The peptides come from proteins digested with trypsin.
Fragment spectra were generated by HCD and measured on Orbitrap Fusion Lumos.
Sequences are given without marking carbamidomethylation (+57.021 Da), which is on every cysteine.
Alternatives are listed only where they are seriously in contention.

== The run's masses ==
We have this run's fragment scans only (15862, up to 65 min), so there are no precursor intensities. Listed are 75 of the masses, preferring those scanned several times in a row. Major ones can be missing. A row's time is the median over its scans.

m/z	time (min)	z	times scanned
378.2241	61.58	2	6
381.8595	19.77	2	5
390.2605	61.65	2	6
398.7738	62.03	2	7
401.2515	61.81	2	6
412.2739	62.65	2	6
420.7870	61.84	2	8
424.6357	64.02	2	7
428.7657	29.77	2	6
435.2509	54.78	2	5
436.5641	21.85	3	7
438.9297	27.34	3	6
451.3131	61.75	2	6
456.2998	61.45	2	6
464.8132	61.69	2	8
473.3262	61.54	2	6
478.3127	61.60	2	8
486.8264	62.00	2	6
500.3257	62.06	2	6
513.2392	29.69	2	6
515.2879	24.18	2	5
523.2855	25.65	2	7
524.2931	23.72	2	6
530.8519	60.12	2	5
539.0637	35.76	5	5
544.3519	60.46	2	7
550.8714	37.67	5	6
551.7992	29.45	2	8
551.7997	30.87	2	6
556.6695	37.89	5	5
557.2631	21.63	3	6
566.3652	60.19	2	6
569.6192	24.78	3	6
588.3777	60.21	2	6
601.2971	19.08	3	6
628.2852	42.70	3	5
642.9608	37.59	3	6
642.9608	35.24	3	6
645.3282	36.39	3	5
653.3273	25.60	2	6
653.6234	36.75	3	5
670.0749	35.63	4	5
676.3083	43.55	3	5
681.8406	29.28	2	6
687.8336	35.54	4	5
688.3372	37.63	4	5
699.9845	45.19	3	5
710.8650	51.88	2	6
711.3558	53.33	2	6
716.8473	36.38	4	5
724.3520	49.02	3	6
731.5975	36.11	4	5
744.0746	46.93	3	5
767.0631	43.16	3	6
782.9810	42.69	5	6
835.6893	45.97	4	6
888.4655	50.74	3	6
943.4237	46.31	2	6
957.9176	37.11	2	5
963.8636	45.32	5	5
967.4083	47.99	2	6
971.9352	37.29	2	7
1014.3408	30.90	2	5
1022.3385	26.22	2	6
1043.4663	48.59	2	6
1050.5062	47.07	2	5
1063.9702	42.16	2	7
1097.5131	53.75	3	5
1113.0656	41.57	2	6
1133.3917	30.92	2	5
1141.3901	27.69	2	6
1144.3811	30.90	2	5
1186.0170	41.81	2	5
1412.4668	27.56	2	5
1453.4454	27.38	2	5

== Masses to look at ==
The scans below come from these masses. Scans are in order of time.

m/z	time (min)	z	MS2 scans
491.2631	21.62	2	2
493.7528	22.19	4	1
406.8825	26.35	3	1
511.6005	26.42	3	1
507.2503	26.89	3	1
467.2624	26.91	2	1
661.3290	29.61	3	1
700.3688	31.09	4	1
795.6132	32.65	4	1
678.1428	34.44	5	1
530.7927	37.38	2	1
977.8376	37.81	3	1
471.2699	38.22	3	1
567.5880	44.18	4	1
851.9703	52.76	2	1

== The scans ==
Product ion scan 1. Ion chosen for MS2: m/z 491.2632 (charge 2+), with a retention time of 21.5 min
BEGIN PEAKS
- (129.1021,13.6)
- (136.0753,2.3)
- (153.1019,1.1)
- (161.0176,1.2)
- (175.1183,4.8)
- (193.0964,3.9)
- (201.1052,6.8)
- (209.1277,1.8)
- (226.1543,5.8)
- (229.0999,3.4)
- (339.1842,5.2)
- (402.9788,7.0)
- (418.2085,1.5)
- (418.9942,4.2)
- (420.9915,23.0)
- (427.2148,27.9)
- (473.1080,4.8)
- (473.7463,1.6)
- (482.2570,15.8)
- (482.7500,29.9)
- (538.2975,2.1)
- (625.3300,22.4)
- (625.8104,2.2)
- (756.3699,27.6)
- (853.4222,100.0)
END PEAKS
Top hit: KPMSSYLR (0.99)
Explained peaks: 136.0753 immonium Y | 175.1183 y1 | 201.1052 int. PM-CO | 209.1277 b2-NH3 | 226.1543 b2 | 229.0999 int. PM | 339.1842 b3-H2O | 418.2085 y7-H2O²⁺ | 427.2148 y7²⁺ | 482.2570 parent-H2O²⁺ | 482.7500 parent-NH3²⁺ | 538.2975 y4 | 625.3300 y5 | 756.3699 y6 | 853.4222 y7

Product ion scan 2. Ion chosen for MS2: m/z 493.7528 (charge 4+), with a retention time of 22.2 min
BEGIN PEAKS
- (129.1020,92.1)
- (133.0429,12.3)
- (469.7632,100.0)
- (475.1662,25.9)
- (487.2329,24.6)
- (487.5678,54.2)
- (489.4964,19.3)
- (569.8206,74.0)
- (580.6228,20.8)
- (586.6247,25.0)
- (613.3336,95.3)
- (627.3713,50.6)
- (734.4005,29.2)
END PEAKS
Top hit: SKCEELSSLHGQLKEAR (0.90)
Explained peaks: 133.0429 immonium C(cam) | 469.7632 y8²⁺ | 489.4964 parent-NH3⁴⁺ | 569.8206 y10²⁺ | 613.3336 y11²⁺ | 734.4005 y13²⁺

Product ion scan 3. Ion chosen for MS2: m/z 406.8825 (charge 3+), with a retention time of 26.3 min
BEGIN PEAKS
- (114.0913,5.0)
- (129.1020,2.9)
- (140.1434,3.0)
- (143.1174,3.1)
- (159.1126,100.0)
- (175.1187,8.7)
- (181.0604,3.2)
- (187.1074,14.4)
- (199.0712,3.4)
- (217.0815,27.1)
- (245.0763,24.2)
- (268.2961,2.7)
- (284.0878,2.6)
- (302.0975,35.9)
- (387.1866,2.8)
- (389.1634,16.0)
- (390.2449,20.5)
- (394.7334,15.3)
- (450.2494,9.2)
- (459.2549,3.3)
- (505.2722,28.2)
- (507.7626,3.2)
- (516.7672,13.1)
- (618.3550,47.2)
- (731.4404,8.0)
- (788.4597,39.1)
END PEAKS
Top hit: SVDEGLLDSKR (0.99)
Explained peaks: 159.1126 a2 | 175.1187 y1 | 187.1074 b2 | 217.0815 int. DE-CO | 245.0763 int. DE | 284.0878 int. DEG-H2O | 302.0975 int. DEG | 390.2449 y3 | 394.7334 y7²⁺ | 450.2494 y8-H2O²⁺ | 459.2549 y8²⁺ | 505.2722 y4 | 507.7626 y9-H2O²⁺ | 516.7672 y9²⁺ | 618.3550 y5 | 731.4404 y6 | 788.4597 y7

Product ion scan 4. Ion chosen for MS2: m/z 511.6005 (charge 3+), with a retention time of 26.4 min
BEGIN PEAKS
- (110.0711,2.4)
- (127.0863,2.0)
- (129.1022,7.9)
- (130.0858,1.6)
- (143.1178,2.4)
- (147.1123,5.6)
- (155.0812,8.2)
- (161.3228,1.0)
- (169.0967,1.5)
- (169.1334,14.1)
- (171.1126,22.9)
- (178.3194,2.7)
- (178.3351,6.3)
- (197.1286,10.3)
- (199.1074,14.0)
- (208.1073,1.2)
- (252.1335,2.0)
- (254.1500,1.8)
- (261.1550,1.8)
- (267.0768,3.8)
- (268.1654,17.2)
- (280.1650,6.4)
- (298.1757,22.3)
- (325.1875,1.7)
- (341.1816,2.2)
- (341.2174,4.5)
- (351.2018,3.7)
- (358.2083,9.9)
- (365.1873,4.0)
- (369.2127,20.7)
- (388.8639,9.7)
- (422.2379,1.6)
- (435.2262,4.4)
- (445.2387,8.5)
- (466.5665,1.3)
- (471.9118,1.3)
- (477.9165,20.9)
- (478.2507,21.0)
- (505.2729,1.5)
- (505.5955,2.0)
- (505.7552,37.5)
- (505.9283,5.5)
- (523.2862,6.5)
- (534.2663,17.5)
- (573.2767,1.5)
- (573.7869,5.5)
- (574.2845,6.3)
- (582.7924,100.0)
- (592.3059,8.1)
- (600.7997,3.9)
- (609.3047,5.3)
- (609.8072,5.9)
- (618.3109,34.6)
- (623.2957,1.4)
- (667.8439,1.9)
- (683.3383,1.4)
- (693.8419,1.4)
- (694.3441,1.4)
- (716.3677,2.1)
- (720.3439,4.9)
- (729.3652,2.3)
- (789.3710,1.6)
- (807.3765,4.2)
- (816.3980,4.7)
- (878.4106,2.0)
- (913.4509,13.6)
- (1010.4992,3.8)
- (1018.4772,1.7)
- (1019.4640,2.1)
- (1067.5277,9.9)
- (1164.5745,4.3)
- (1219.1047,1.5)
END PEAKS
Top hit: TPVAPGPPSHFSPNK (0.99)
Explained peaks: 110.0711 immonium H | 127.0863 int. PG-CO | 129.1022 y1-H2O | 130.0858 y1-NH3 | 147.1123 y1 | 155.0812 int. PG | 169.0967 int. AP | 169.1334 int. PV-CO | 171.1126 a2 | 197.1286 int. PV | 199.1074 b2 | 252.1335 int. PGP | 261.1550 y2 | 268.1654 int. PVA | 280.1650 b3-H2O | 298.1757 b3 | 325.1875 int. VAPG | 341.1816 y3-NH3 | 341.2174 a4 | 351.2018 b4-H2O | 358.2083 y3 | 365.1873 y6²⁺ | 369.2127 b4 | 422.2379 int. PVAPG | 445.2387 y4 | 477.9165 y14³⁺ | 478.2507 y14³⁺ 13C | 505.2729 b6-H2O | 505.5955 parent-H2O³⁺ | 505.7552 y9²⁺ | 505.9283 parent-NH3³⁺ | 523.2862 b6 | 534.2663 y10²⁺ | 573.2767 int. PGPPSH | 573.7869 y11-H2O²⁺ | 574.2845 y11-NH3²⁺ | 582.7924 y11²⁺ | 592.3059 y5 | 609.3047 y12-H2O²⁺ | 609.8072 y12-H2O²⁺ 13C | 618.3109 y12²⁺ | 667.8439 y13²⁺ | 693.8419 b14²⁺ | 694.3441 b14²⁺ 13C | 716.3677 y14²⁺ | 729.3652 y6 | 816.3980 y7 | 913.4509 y8 | 1010.4992 y9 | 1067.5277 y10 | 1164.5745 y11

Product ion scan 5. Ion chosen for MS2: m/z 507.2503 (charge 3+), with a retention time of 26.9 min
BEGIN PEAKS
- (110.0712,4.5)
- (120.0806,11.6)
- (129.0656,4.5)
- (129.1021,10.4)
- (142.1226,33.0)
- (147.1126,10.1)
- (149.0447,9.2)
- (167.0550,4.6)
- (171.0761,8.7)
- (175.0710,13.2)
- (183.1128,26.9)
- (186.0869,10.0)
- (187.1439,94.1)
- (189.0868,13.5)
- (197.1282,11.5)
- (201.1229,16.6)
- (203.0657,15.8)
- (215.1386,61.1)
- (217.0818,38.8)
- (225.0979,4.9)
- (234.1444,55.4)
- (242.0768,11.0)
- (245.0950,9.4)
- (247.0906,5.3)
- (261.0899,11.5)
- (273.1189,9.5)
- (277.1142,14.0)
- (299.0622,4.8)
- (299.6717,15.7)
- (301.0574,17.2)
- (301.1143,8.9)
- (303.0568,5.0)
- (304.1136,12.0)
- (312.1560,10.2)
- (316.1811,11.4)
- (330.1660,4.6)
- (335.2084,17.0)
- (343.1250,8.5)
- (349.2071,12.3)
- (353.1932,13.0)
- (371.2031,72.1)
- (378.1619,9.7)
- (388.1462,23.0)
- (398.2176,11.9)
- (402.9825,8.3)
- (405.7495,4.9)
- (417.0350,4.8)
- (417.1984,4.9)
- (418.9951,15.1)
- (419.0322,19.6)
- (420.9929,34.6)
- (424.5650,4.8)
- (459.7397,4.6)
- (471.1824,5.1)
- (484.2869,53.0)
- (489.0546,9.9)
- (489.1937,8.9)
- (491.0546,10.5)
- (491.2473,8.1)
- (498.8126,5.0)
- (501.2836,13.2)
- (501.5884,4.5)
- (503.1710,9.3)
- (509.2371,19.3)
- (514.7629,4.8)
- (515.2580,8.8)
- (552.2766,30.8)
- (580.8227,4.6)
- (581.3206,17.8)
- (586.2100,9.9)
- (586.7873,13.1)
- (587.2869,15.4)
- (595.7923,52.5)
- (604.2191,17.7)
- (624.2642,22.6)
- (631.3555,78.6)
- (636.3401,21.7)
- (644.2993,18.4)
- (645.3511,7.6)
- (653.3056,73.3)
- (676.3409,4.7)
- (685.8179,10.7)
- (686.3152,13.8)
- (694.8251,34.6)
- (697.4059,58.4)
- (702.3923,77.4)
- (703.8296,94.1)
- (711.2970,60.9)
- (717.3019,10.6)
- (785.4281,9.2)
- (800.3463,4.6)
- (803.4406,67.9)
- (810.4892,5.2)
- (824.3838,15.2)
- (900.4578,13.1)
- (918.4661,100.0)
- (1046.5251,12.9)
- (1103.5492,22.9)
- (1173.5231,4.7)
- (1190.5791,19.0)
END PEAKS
Top hit: ITDSGQDTAFLHSK (0.99)
Explained peaks: 110.0712 immonium H | 120.0806 immonium F | 129.1021 y1-H2O | 147.1126 y1 | 175.0710 int. DS-CO | 186.0869 int. GQ | 187.1439 a2 | 189.0868 int. TD-CO | 197.1282 b2-H2O | 203.0657 int. DS | 215.1386 b2 | 217.0818 int. TD | 225.0979 int. HS | 234.1444 y2 | 273.1189 int. SGQ | 301.1143 int. GQD | 304.1136 int. TDS | 312.1560 b3-H2O | 316.1811 y5²⁺ | 330.1660 b3 | 353.1932 y3-H2O | 371.2031 y3 | 388.1462 int. DSGQ | 398.2176 int. FLH | 417.1984 b4 | 459.7397 y8²⁺ | 484.2869 y4 | 514.7629 y9-H2O²⁺ | 515.2580 y9-NH3²⁺ | 552.2766 y10²⁺ | 586.7873 y11-H2O²⁺ | 587.2869 y11-H2O²⁺ 13C | 595.7923 y11²⁺ | 631.3555 y5 | 644.2993 y12-H2O²⁺ | 653.3056 y12²⁺ | 694.8251 y13-H2O²⁺ | 702.3923 y6 | 703.8296 y13²⁺ | 717.3019 b7 | 785.4281 y7-H2O | 800.3463 b8-H2O | 803.4406 y7 | 900.4578 y8-H2O | 918.4661 y8 | 1046.5251 y9 | 1103.5492 y10 | 1190.5791 y11

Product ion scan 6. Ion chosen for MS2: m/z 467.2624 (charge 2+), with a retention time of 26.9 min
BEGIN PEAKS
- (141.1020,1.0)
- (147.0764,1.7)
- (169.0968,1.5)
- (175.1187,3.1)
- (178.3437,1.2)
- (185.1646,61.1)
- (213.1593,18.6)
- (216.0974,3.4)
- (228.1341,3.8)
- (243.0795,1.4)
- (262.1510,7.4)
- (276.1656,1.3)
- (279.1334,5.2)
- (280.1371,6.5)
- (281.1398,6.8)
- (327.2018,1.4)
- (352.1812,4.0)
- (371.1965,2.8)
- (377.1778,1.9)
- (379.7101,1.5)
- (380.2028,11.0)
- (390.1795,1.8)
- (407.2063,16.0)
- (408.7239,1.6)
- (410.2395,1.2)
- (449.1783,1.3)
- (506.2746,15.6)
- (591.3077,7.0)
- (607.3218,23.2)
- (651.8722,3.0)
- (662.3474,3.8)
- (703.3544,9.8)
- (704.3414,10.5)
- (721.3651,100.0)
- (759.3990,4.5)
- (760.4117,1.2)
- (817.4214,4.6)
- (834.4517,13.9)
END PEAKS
Top hit: VLNTVMTR (0.99)
Explained peaks: 175.1187 y1 | 185.1646 a2 | 213.1593 b2 | 216.0974 int. NT | 228.1341 int. LN | 276.1656 y2 | 327.2018 b3 | 352.1812 y6-H2O²⁺ | 390.1795 y3-NH3 | 407.2063 y3 | 408.7239 y7-H2O²⁺ | 410.2395 b4-H2O | 506.2746 y4 | 607.3218 y5 | 703.3544 y6-H2O | 704.3414 y6-NH3 | 721.3651 y6 | 759.3990 b7 | 817.4214 y7-NH3 | 834.4517 y7

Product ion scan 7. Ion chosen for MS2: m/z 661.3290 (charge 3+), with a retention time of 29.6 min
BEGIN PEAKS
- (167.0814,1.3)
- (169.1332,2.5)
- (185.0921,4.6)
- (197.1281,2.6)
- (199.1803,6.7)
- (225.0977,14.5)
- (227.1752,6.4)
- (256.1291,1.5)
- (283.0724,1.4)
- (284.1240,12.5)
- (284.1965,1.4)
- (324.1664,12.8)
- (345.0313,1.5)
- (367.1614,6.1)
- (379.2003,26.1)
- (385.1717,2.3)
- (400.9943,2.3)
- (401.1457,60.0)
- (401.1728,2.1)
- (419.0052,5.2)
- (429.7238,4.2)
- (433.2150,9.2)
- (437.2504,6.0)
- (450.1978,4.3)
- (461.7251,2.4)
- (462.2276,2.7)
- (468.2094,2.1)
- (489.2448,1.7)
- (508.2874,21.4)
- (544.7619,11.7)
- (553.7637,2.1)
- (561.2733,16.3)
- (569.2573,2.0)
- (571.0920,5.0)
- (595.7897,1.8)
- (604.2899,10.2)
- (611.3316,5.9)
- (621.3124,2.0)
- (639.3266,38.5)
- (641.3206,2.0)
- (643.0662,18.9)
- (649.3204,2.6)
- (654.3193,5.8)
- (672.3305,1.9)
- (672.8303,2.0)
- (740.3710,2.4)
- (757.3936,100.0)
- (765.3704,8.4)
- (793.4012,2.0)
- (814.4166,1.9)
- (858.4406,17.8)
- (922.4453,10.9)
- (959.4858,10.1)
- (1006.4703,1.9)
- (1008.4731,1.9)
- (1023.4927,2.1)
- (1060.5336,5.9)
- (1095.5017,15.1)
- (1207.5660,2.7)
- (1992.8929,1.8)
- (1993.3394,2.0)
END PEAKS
Top hit: SHVLAMPGETTTPVQGSNR (0.99)
Explained peaks: 169.1332 int. PV-CO | 197.1281 int. PV | 225.0977 b2 | 284.1240 int. PGE | 284.1965 int. VLA | 324.1664 b3 | 379.2003 y7²⁺ | 385.1717 int. PGET | 429.7238 y8²⁺ | 433.2150 y4 | 437.2504 b4 | 461.7251 b9²⁺ | 462.2276 b9²⁺ 13C | 508.2874 b5 | 553.7637 b11-H2O²⁺ | 561.2733 y5 | 604.2899 b12-H2O²⁺ | 611.3316 a6 | 621.3124 b6-H2O | 639.3266 b6 | 672.3305 y13²⁺ | 672.8303 y13²⁺ 13C | 740.3710 y7-NH3 | 757.3936 y7 | 793.4012 b8 | 858.4406 y8 | 922.4453 b9 | 959.4858 y9 | 1023.4927 b10 | 1060.5336 y10 | 1207.5660 b12-H2O

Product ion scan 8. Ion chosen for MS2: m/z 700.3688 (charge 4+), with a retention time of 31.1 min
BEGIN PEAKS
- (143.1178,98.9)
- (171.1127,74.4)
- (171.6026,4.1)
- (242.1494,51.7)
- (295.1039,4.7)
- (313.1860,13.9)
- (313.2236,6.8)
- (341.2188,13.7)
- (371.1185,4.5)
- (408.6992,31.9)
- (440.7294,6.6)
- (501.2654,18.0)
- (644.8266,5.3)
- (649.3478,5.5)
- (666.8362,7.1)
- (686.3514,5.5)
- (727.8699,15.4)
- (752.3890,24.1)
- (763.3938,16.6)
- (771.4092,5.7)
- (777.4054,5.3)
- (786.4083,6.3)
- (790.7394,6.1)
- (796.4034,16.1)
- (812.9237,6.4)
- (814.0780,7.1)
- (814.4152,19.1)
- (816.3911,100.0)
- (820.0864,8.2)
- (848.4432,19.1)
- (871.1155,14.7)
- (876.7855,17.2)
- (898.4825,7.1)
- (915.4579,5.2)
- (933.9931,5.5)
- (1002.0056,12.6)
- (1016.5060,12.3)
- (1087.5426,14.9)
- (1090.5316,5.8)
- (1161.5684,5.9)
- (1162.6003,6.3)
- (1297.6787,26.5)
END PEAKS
Top hit: AVAVAPTSVHSSVGHTPIATVPAM[+15.9949]PQEK (0.90)
Explained peaks: 143.1178 a2 | 171.1127 b2 | 242.1494 b3 | 313.2236 a4 | 341.2188 b4 | 408.6992 y7²⁺ | 501.2654 y4 | 649.3478 y12²⁺ | 752.3890 y7-CH4SO | 796.4034 y23³⁺ | 816.3911 y7 | 820.0864 y24³⁺ | 876.7855 y26³⁺ | 915.4579 y8 | 1002.0056 y19²⁺ | 1016.5060 y9 | 1087.5426 y10 | 1297.6787 y12

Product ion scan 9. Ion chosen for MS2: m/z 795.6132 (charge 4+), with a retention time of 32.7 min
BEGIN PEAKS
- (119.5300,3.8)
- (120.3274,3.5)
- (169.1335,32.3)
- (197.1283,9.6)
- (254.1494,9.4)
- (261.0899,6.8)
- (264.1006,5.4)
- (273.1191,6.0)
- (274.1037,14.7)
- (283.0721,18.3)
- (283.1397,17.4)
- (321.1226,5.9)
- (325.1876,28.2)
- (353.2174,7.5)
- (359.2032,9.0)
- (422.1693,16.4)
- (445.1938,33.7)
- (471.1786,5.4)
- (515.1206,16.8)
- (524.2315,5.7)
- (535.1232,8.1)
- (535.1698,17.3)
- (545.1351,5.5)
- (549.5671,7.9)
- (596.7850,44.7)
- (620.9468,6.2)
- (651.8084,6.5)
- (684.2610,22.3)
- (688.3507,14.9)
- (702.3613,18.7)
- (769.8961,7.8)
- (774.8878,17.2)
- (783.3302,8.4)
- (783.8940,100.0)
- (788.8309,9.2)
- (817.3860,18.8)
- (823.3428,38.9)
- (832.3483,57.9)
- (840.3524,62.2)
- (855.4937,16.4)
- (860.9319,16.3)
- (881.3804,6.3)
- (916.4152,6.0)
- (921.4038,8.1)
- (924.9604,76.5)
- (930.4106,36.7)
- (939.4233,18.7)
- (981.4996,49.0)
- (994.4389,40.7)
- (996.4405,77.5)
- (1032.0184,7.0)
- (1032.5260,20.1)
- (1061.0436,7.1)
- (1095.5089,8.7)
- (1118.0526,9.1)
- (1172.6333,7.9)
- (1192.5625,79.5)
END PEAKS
Top hit: ASGASDTPHHQSPSSESPVQPVGVGVCSMMR (0.90)
Explained peaks: 169.1335 int. PV-CO | 197.1283 int. PV | 254.1494 int. PVG | 274.1037 int. ASD | 325.1876 int. PVQ | 353.2174 int. PVGV | 471.1786 b6-H2O | 524.2315 y4 | 596.7850 y11²⁺ | 651.8084 y12-H2O²⁺ | 684.2610 y5 | 783.3302 y6 | 788.8309 b16²⁺ | 823.3428 b17-H2O²⁺ | 832.3483 b17²⁺ | 840.3524 y7 | 921.4038 y8-H2O | 930.4106 b19²⁺ | 939.4233 y8 | 994.4389 b20²⁺ | 996.4405 y9 | 1095.5089 y10 | 1192.5625 y11

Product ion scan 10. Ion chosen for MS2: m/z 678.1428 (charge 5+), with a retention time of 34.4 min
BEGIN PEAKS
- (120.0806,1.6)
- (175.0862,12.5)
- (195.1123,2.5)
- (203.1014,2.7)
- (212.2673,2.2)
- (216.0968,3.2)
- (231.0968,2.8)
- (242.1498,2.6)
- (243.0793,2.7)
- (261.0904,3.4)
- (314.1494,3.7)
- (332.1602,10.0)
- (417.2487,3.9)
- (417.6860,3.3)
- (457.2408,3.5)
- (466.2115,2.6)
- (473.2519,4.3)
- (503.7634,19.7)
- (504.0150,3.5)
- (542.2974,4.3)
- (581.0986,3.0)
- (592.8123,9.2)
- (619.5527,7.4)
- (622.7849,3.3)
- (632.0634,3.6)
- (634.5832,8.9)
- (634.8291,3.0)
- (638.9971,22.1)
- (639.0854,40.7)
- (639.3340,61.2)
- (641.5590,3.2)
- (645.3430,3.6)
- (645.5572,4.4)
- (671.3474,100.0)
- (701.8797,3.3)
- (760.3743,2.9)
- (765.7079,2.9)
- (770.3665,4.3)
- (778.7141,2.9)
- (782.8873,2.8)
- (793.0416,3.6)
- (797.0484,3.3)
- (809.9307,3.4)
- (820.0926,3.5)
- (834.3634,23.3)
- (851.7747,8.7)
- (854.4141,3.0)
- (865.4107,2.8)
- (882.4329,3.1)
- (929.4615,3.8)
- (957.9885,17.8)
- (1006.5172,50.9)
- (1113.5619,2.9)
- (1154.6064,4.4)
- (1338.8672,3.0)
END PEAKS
Top hit: TEM[+15.9949]KQEAPPSFLPPEASQLKTDRPQFQNR (0.90)
Explained peaks: 120.0806 immonium F | 195.1123 int. PP | 203.1014 a2 | 216.0968 int. SQ | 231.0968 b2 | 242.1498 int. QL | 314.1494 int. PSF-H2O | 332.1602 int. PSF | 417.6860 b7²⁺ | 457.2408 int. KQEA | 466.2115 b8²⁺ | 473.2519 y7²⁺ | 542.2974 int. PPSFL | 622.7849 b11-H2O²⁺ | 638.9971 y16³⁺ | 645.3430 y10²⁺ | 671.3474 y17³⁺ | 701.8797 y11²⁺ | 770.3665 b7-CH4SO | 834.3634 b7 | 851.7747 y22³⁺ | 957.9885 y16²⁺ | 1006.5172 y17²⁺ | 1113.5619 b20²⁺

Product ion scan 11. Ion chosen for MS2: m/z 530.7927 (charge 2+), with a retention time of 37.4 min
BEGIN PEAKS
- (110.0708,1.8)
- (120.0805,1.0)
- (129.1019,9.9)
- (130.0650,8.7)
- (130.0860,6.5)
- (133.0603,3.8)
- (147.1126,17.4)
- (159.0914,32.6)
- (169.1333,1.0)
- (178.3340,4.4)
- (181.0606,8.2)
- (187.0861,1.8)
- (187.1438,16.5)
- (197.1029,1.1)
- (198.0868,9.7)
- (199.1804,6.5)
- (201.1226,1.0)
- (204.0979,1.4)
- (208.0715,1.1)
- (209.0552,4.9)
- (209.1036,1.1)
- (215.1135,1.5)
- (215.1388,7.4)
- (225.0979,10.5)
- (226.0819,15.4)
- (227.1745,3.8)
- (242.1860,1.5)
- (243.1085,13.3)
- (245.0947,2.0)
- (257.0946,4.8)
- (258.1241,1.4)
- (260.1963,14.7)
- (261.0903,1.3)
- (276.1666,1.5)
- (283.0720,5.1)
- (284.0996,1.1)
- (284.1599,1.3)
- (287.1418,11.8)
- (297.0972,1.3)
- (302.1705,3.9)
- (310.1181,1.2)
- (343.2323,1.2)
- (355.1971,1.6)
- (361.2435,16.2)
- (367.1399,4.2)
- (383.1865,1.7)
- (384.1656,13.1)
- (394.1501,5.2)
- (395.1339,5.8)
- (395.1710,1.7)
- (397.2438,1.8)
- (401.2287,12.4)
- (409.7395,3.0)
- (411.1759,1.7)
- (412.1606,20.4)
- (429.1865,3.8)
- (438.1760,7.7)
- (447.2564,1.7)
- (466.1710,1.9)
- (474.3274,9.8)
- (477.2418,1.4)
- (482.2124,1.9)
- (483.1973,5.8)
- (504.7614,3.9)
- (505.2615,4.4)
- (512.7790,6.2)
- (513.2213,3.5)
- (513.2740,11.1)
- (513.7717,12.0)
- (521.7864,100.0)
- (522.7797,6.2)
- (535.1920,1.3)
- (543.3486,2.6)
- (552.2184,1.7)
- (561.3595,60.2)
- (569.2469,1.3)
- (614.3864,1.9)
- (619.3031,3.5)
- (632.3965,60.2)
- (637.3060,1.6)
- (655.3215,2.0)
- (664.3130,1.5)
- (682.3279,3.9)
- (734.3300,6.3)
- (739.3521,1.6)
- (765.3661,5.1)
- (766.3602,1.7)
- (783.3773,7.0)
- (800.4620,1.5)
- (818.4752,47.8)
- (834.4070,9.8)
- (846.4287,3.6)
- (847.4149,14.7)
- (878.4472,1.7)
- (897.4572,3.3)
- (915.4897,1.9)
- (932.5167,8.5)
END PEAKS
Top hit: QNWASLTLK (0.99)
Explained peaks: 129.1019 y1-H2O | 130.0860 y1-NH3 | 147.1126 y1 | 159.0914 immonium W | 187.1438 int. LT-CO | 201.1226 int. SL | 215.1135 a2 | 215.1388 int. LT | 225.0979 b2-H2O | 226.0819 b2-NH3 | 242.1860 y2-H2O | 243.1085 b2 | 258.1241 int. WA | 260.1963 y2 | 284.1599 int. SLT-H2O | 302.1705 int. SLT | 343.2323 y3-H2O | 361.2435 y3 | 401.2287 y7-NH3²⁺ | 409.7395 y7²⁺ | 411.1759 b3-H2O | 412.1606 b3-NH3 | 429.1865 b3 | 474.3274 y4 | 482.2124 b4-H2O | 483.1973 b4-NH3 | 521.7864 parent-H2O²⁺ | 543.3486 y5-H2O | 561.3595 y5 | 569.2469 b5-H2O | 614.3864 y6-H2O | 632.3965 y6 | 682.3279 b6-H2O | 783.3773 b7-H2O | 800.4620 y7-H2O | 818.4752 y7 | 915.4897 y8-NH3 | 932.5167 y8

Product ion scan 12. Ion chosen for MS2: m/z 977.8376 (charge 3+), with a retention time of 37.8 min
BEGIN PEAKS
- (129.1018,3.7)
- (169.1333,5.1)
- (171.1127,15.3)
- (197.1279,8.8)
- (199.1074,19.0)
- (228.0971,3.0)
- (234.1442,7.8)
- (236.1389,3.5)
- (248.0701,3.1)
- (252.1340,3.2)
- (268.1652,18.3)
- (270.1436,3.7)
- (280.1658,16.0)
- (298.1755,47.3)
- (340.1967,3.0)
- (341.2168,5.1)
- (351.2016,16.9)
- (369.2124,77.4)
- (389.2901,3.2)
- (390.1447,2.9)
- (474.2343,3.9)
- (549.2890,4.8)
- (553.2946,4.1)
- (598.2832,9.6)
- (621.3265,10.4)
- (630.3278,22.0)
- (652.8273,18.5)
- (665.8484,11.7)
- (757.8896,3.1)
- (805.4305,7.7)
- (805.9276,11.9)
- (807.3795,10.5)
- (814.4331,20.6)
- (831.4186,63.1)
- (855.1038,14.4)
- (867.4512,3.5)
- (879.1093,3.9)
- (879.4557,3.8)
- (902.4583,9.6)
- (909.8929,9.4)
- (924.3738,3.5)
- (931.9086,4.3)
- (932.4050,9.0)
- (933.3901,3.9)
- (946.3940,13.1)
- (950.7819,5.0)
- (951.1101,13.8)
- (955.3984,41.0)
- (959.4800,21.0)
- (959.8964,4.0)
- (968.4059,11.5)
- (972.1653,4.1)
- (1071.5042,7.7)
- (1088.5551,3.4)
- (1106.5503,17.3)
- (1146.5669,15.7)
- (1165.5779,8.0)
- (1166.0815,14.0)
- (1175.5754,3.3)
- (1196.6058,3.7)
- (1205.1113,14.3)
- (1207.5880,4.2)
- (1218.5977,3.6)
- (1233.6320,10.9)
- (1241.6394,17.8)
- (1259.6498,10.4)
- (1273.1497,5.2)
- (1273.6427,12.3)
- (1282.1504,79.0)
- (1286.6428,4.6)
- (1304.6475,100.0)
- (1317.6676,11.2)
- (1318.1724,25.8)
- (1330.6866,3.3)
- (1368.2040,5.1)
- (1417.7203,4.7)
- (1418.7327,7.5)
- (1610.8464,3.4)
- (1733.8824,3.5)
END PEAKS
Against scan 4, the neutral mass is about 1398.71 Da heavier. The peaks in common include that scan's b2, b3 and b4. Moved by the same mass, divided by the ion's charge: that scan's y9²⁺ to 1205.1113 (y23²⁺ here), y10²⁺ to 1233.6320 (y24²⁺ here), y11²⁺ to 1282.1504 (y25²⁺ here), y12²⁺ to 1317.6676 (y26²⁺ here).
Top hit: TPVAPGPPSHFSPNKLPTFGAPGQSLDSK (0.99)
Explained peaks: 129.1018 y1-H2O | 169.1333 int. PV-CO | 171.1127 a2 | 197.1279 int. PV | 199.1074 b2 | 234.1442 y2 | 252.1340 int. PGP | 268.1652 int. PVA | 280.1658 b3-H2O | 298.1755 b3 | 340.1967 int. PNK | 341.2168 a4 | 351.2016 b4-H2O | 369.2124 b4 | 474.2343 int. PTFGA | 549.2890 y5 | 598.2832 int. PGQSLD | 652.8273 y13²⁺ | 757.8896 b15²⁺ | 805.4305 b16-H2O²⁺ | 805.9276 b16-H2O²⁺ 13C | 814.4331 b16²⁺ | 831.4186 y8 | 902.4583 y9 | 959.4800 y10 | 972.1653 parent-NH3³⁺ | 1088.5551 b11 | 1106.5503 y11 | 1175.5754 b12 | 1196.6058 y23-NH3²⁺ | 1205.1113 y23²⁺ | 1207.5880 y12 | 1233.6320 y24²⁺ | 1273.1497 y25-H2O²⁺ | 1273.6427 y25-NH3²⁺ | 1282.1504 y25²⁺ | 1286.6428 y13-H2O | 1304.6475 y13 | 1317.6676 y26²⁺ | 1318.1724 y26²⁺ 13C | 1417.7203 y14 | 1418.7327 y14 13C

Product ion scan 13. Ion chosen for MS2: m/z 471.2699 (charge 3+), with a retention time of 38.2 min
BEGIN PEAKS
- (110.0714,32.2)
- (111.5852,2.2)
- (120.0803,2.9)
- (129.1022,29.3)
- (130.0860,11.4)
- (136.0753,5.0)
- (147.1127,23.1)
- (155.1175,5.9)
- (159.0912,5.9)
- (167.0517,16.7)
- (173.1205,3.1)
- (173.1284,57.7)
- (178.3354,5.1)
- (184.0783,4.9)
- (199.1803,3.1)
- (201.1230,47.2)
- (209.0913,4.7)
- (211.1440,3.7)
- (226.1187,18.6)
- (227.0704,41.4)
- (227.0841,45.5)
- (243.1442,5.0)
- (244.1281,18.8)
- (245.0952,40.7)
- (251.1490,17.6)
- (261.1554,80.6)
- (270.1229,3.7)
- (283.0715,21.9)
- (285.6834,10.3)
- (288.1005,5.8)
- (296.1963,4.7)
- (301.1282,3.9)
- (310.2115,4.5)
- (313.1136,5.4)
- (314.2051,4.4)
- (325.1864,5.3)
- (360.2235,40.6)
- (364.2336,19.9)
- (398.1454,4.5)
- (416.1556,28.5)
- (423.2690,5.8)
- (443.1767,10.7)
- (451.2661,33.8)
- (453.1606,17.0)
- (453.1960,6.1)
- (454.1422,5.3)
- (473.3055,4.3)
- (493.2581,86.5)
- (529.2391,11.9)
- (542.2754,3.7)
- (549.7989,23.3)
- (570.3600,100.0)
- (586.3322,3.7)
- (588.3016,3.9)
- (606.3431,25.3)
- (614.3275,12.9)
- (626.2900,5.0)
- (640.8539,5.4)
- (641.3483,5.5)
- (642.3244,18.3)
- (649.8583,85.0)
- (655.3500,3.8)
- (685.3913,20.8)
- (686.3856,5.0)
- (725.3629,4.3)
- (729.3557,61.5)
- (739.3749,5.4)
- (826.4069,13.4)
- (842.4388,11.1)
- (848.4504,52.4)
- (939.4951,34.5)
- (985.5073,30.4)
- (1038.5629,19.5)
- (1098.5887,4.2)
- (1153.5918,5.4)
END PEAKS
Top hit: LSLLHYDPIVNK (0.99)
Explained peaks: 110.0714 immonium H | 129.1022 y1-H2O | 130.0860 y1-NH3 | 136.0753 immonium Y | 147.1127 y1 | 173.1284 a2 | 201.1230 b2 | 211.1440 int. PI | 243.1442 y2-H2O | 244.1281 y2-NH3 | 251.1490 int. LH | 261.1554 y2 | 285.6834 y5²⁺ | 296.1963 b3-H2O | 301.1282 int. HY | 310.2115 int. PIV | 314.2051 b3 | 360.2235 y3 | 364.2336 int. LLH | 416.1556 int. HYD | 451.2661 int. SLLH | 473.3055 y4 | 493.2581 y8²⁺ | 529.2391 int. LHYD | 549.7989 y9²⁺ | 570.3600 y5 | 606.3431 y10²⁺ | 640.8539 y11-H2O²⁺ | 641.3483 y11-NH3²⁺ | 649.8583 y11²⁺ | 685.3913 y6 | 842.4388 b7 | 848.4504 y7 | 939.4951 b8 | 985.5073 y8 | 1098.5887 y9

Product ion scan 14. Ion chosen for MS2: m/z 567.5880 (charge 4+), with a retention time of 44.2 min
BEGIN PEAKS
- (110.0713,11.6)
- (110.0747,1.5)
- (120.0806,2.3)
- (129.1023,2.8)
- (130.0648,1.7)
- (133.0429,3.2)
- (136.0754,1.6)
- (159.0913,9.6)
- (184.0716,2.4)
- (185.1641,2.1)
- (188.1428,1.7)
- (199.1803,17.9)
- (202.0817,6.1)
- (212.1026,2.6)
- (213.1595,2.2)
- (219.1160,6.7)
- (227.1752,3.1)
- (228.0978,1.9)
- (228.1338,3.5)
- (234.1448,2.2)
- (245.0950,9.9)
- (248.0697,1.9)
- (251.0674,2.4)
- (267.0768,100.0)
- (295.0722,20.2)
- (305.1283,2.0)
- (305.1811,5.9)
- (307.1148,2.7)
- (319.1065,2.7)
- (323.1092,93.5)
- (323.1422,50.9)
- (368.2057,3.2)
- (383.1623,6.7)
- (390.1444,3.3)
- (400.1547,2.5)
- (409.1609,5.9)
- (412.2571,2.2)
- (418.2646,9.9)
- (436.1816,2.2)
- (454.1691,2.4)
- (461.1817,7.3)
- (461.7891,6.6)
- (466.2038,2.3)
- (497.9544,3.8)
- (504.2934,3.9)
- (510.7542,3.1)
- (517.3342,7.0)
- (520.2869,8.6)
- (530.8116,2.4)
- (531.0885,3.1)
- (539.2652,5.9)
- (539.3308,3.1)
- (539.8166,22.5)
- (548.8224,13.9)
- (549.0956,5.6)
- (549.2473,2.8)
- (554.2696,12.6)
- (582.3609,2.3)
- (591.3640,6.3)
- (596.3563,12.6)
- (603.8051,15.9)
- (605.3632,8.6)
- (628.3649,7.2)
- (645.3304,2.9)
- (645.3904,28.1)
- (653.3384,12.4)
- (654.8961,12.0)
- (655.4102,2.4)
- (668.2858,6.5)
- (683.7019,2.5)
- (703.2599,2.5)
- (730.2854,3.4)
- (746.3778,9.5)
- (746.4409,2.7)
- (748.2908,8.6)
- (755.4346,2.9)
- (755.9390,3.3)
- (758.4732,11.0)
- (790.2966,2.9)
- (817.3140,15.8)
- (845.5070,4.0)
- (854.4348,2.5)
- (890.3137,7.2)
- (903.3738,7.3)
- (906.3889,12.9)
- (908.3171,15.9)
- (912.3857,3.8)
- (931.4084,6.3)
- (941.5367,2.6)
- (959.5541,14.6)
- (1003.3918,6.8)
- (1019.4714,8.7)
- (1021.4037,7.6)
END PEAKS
Top hit: KVAKVEPAVSSIVNSIQVLASK (0.99)
Explained peaks: 129.1023 y1-H2O | 234.1448 y2 | 305.1811 y3 | 412.2571 b8²⁺ | 418.2646 y4 | 461.7891 b9²⁺ | 517.3342 y5 | 539.8166 b11-H2O²⁺ | 548.8224 b11²⁺ | 596.3563 b12-H2O²⁺ | 605.3632 b12²⁺ | 628.3649 y6-NH3 | 645.3904 y6 | 654.8961 b13²⁺ | 655.4102 b6 | 755.4346 b15²⁺ | 755.9390 b15²⁺ 13C | 758.4732 y7 | 845.5070 y8 | 941.5367 y9-H2O | 959.5541 y9

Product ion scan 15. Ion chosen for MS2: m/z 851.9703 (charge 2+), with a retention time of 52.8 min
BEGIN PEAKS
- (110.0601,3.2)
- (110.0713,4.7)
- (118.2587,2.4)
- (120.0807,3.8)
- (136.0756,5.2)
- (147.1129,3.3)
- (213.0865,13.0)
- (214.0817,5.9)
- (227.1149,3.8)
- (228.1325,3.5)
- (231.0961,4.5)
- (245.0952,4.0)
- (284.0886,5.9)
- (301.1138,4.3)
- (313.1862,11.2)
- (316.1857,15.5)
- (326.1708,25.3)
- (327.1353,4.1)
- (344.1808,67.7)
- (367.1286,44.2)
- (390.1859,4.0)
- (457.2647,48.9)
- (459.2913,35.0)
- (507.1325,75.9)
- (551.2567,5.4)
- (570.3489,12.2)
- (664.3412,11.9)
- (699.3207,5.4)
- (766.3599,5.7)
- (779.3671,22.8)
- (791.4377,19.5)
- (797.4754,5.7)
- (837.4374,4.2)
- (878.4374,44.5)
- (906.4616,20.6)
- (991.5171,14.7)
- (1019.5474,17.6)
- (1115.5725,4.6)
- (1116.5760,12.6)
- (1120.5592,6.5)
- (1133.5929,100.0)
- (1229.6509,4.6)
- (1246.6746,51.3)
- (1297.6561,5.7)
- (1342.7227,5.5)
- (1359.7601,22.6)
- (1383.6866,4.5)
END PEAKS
Top hit: [+42.0106]-STILLNLDFGQPSKK (0.99)
Explained peaks: 120.0807 immonium F | 147.1129 y1 | 213.0865 b2-H2O | 228.1325 int. LN | 231.0961 b2 | 313.1862 int. PSK | 316.1857 a3 | 326.1708 b3-H2O | 344.1808 b3 | 457.2647 b4 | 459.2913 y4 | 570.3489 b5 | 791.4377 y7 | 797.4754 b7 | 906.4616 y8 | 1019.5474 y9 | 1115.5725 y10-H2O | 1133.5929 y10 | 1229.6509 y11-NH3 | 1246.6746 y11 | 1342.7227 y12-NH3 | 1359.7601 y12

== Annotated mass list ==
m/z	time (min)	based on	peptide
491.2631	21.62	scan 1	KPMSSYLR
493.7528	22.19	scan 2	SKCEELSSLHGQLKEAR
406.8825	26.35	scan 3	SVDEGLLDSKR
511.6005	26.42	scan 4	TPVAPGPPSHFSPNK
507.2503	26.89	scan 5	ITDSGQDTAFLHSK
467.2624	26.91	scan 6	VLNTVMTR
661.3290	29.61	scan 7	SHVLAMPGETTTPVQGSNR
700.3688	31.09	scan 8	AVAVAPTSVHSSVGHTPIATVPAM[+15.9949]PQEK
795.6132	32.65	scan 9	ASGASDTPHHQSPSSESPVQPVGVGVCSMMR
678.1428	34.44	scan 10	TEM[+15.9949]KQEAPPSFLPPEASQLKTDRPQFQNR
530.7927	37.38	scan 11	QNWASLTLK
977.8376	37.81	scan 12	TPVAPGPPSHFSPNKLPTFGAPGQSLDSK
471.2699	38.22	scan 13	LSLLHYDPIVNK
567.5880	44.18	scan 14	KVAKVEPAVSSIVNSIQVLASK
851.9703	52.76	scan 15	[+42.0106]-STILLNLDFGQPSKK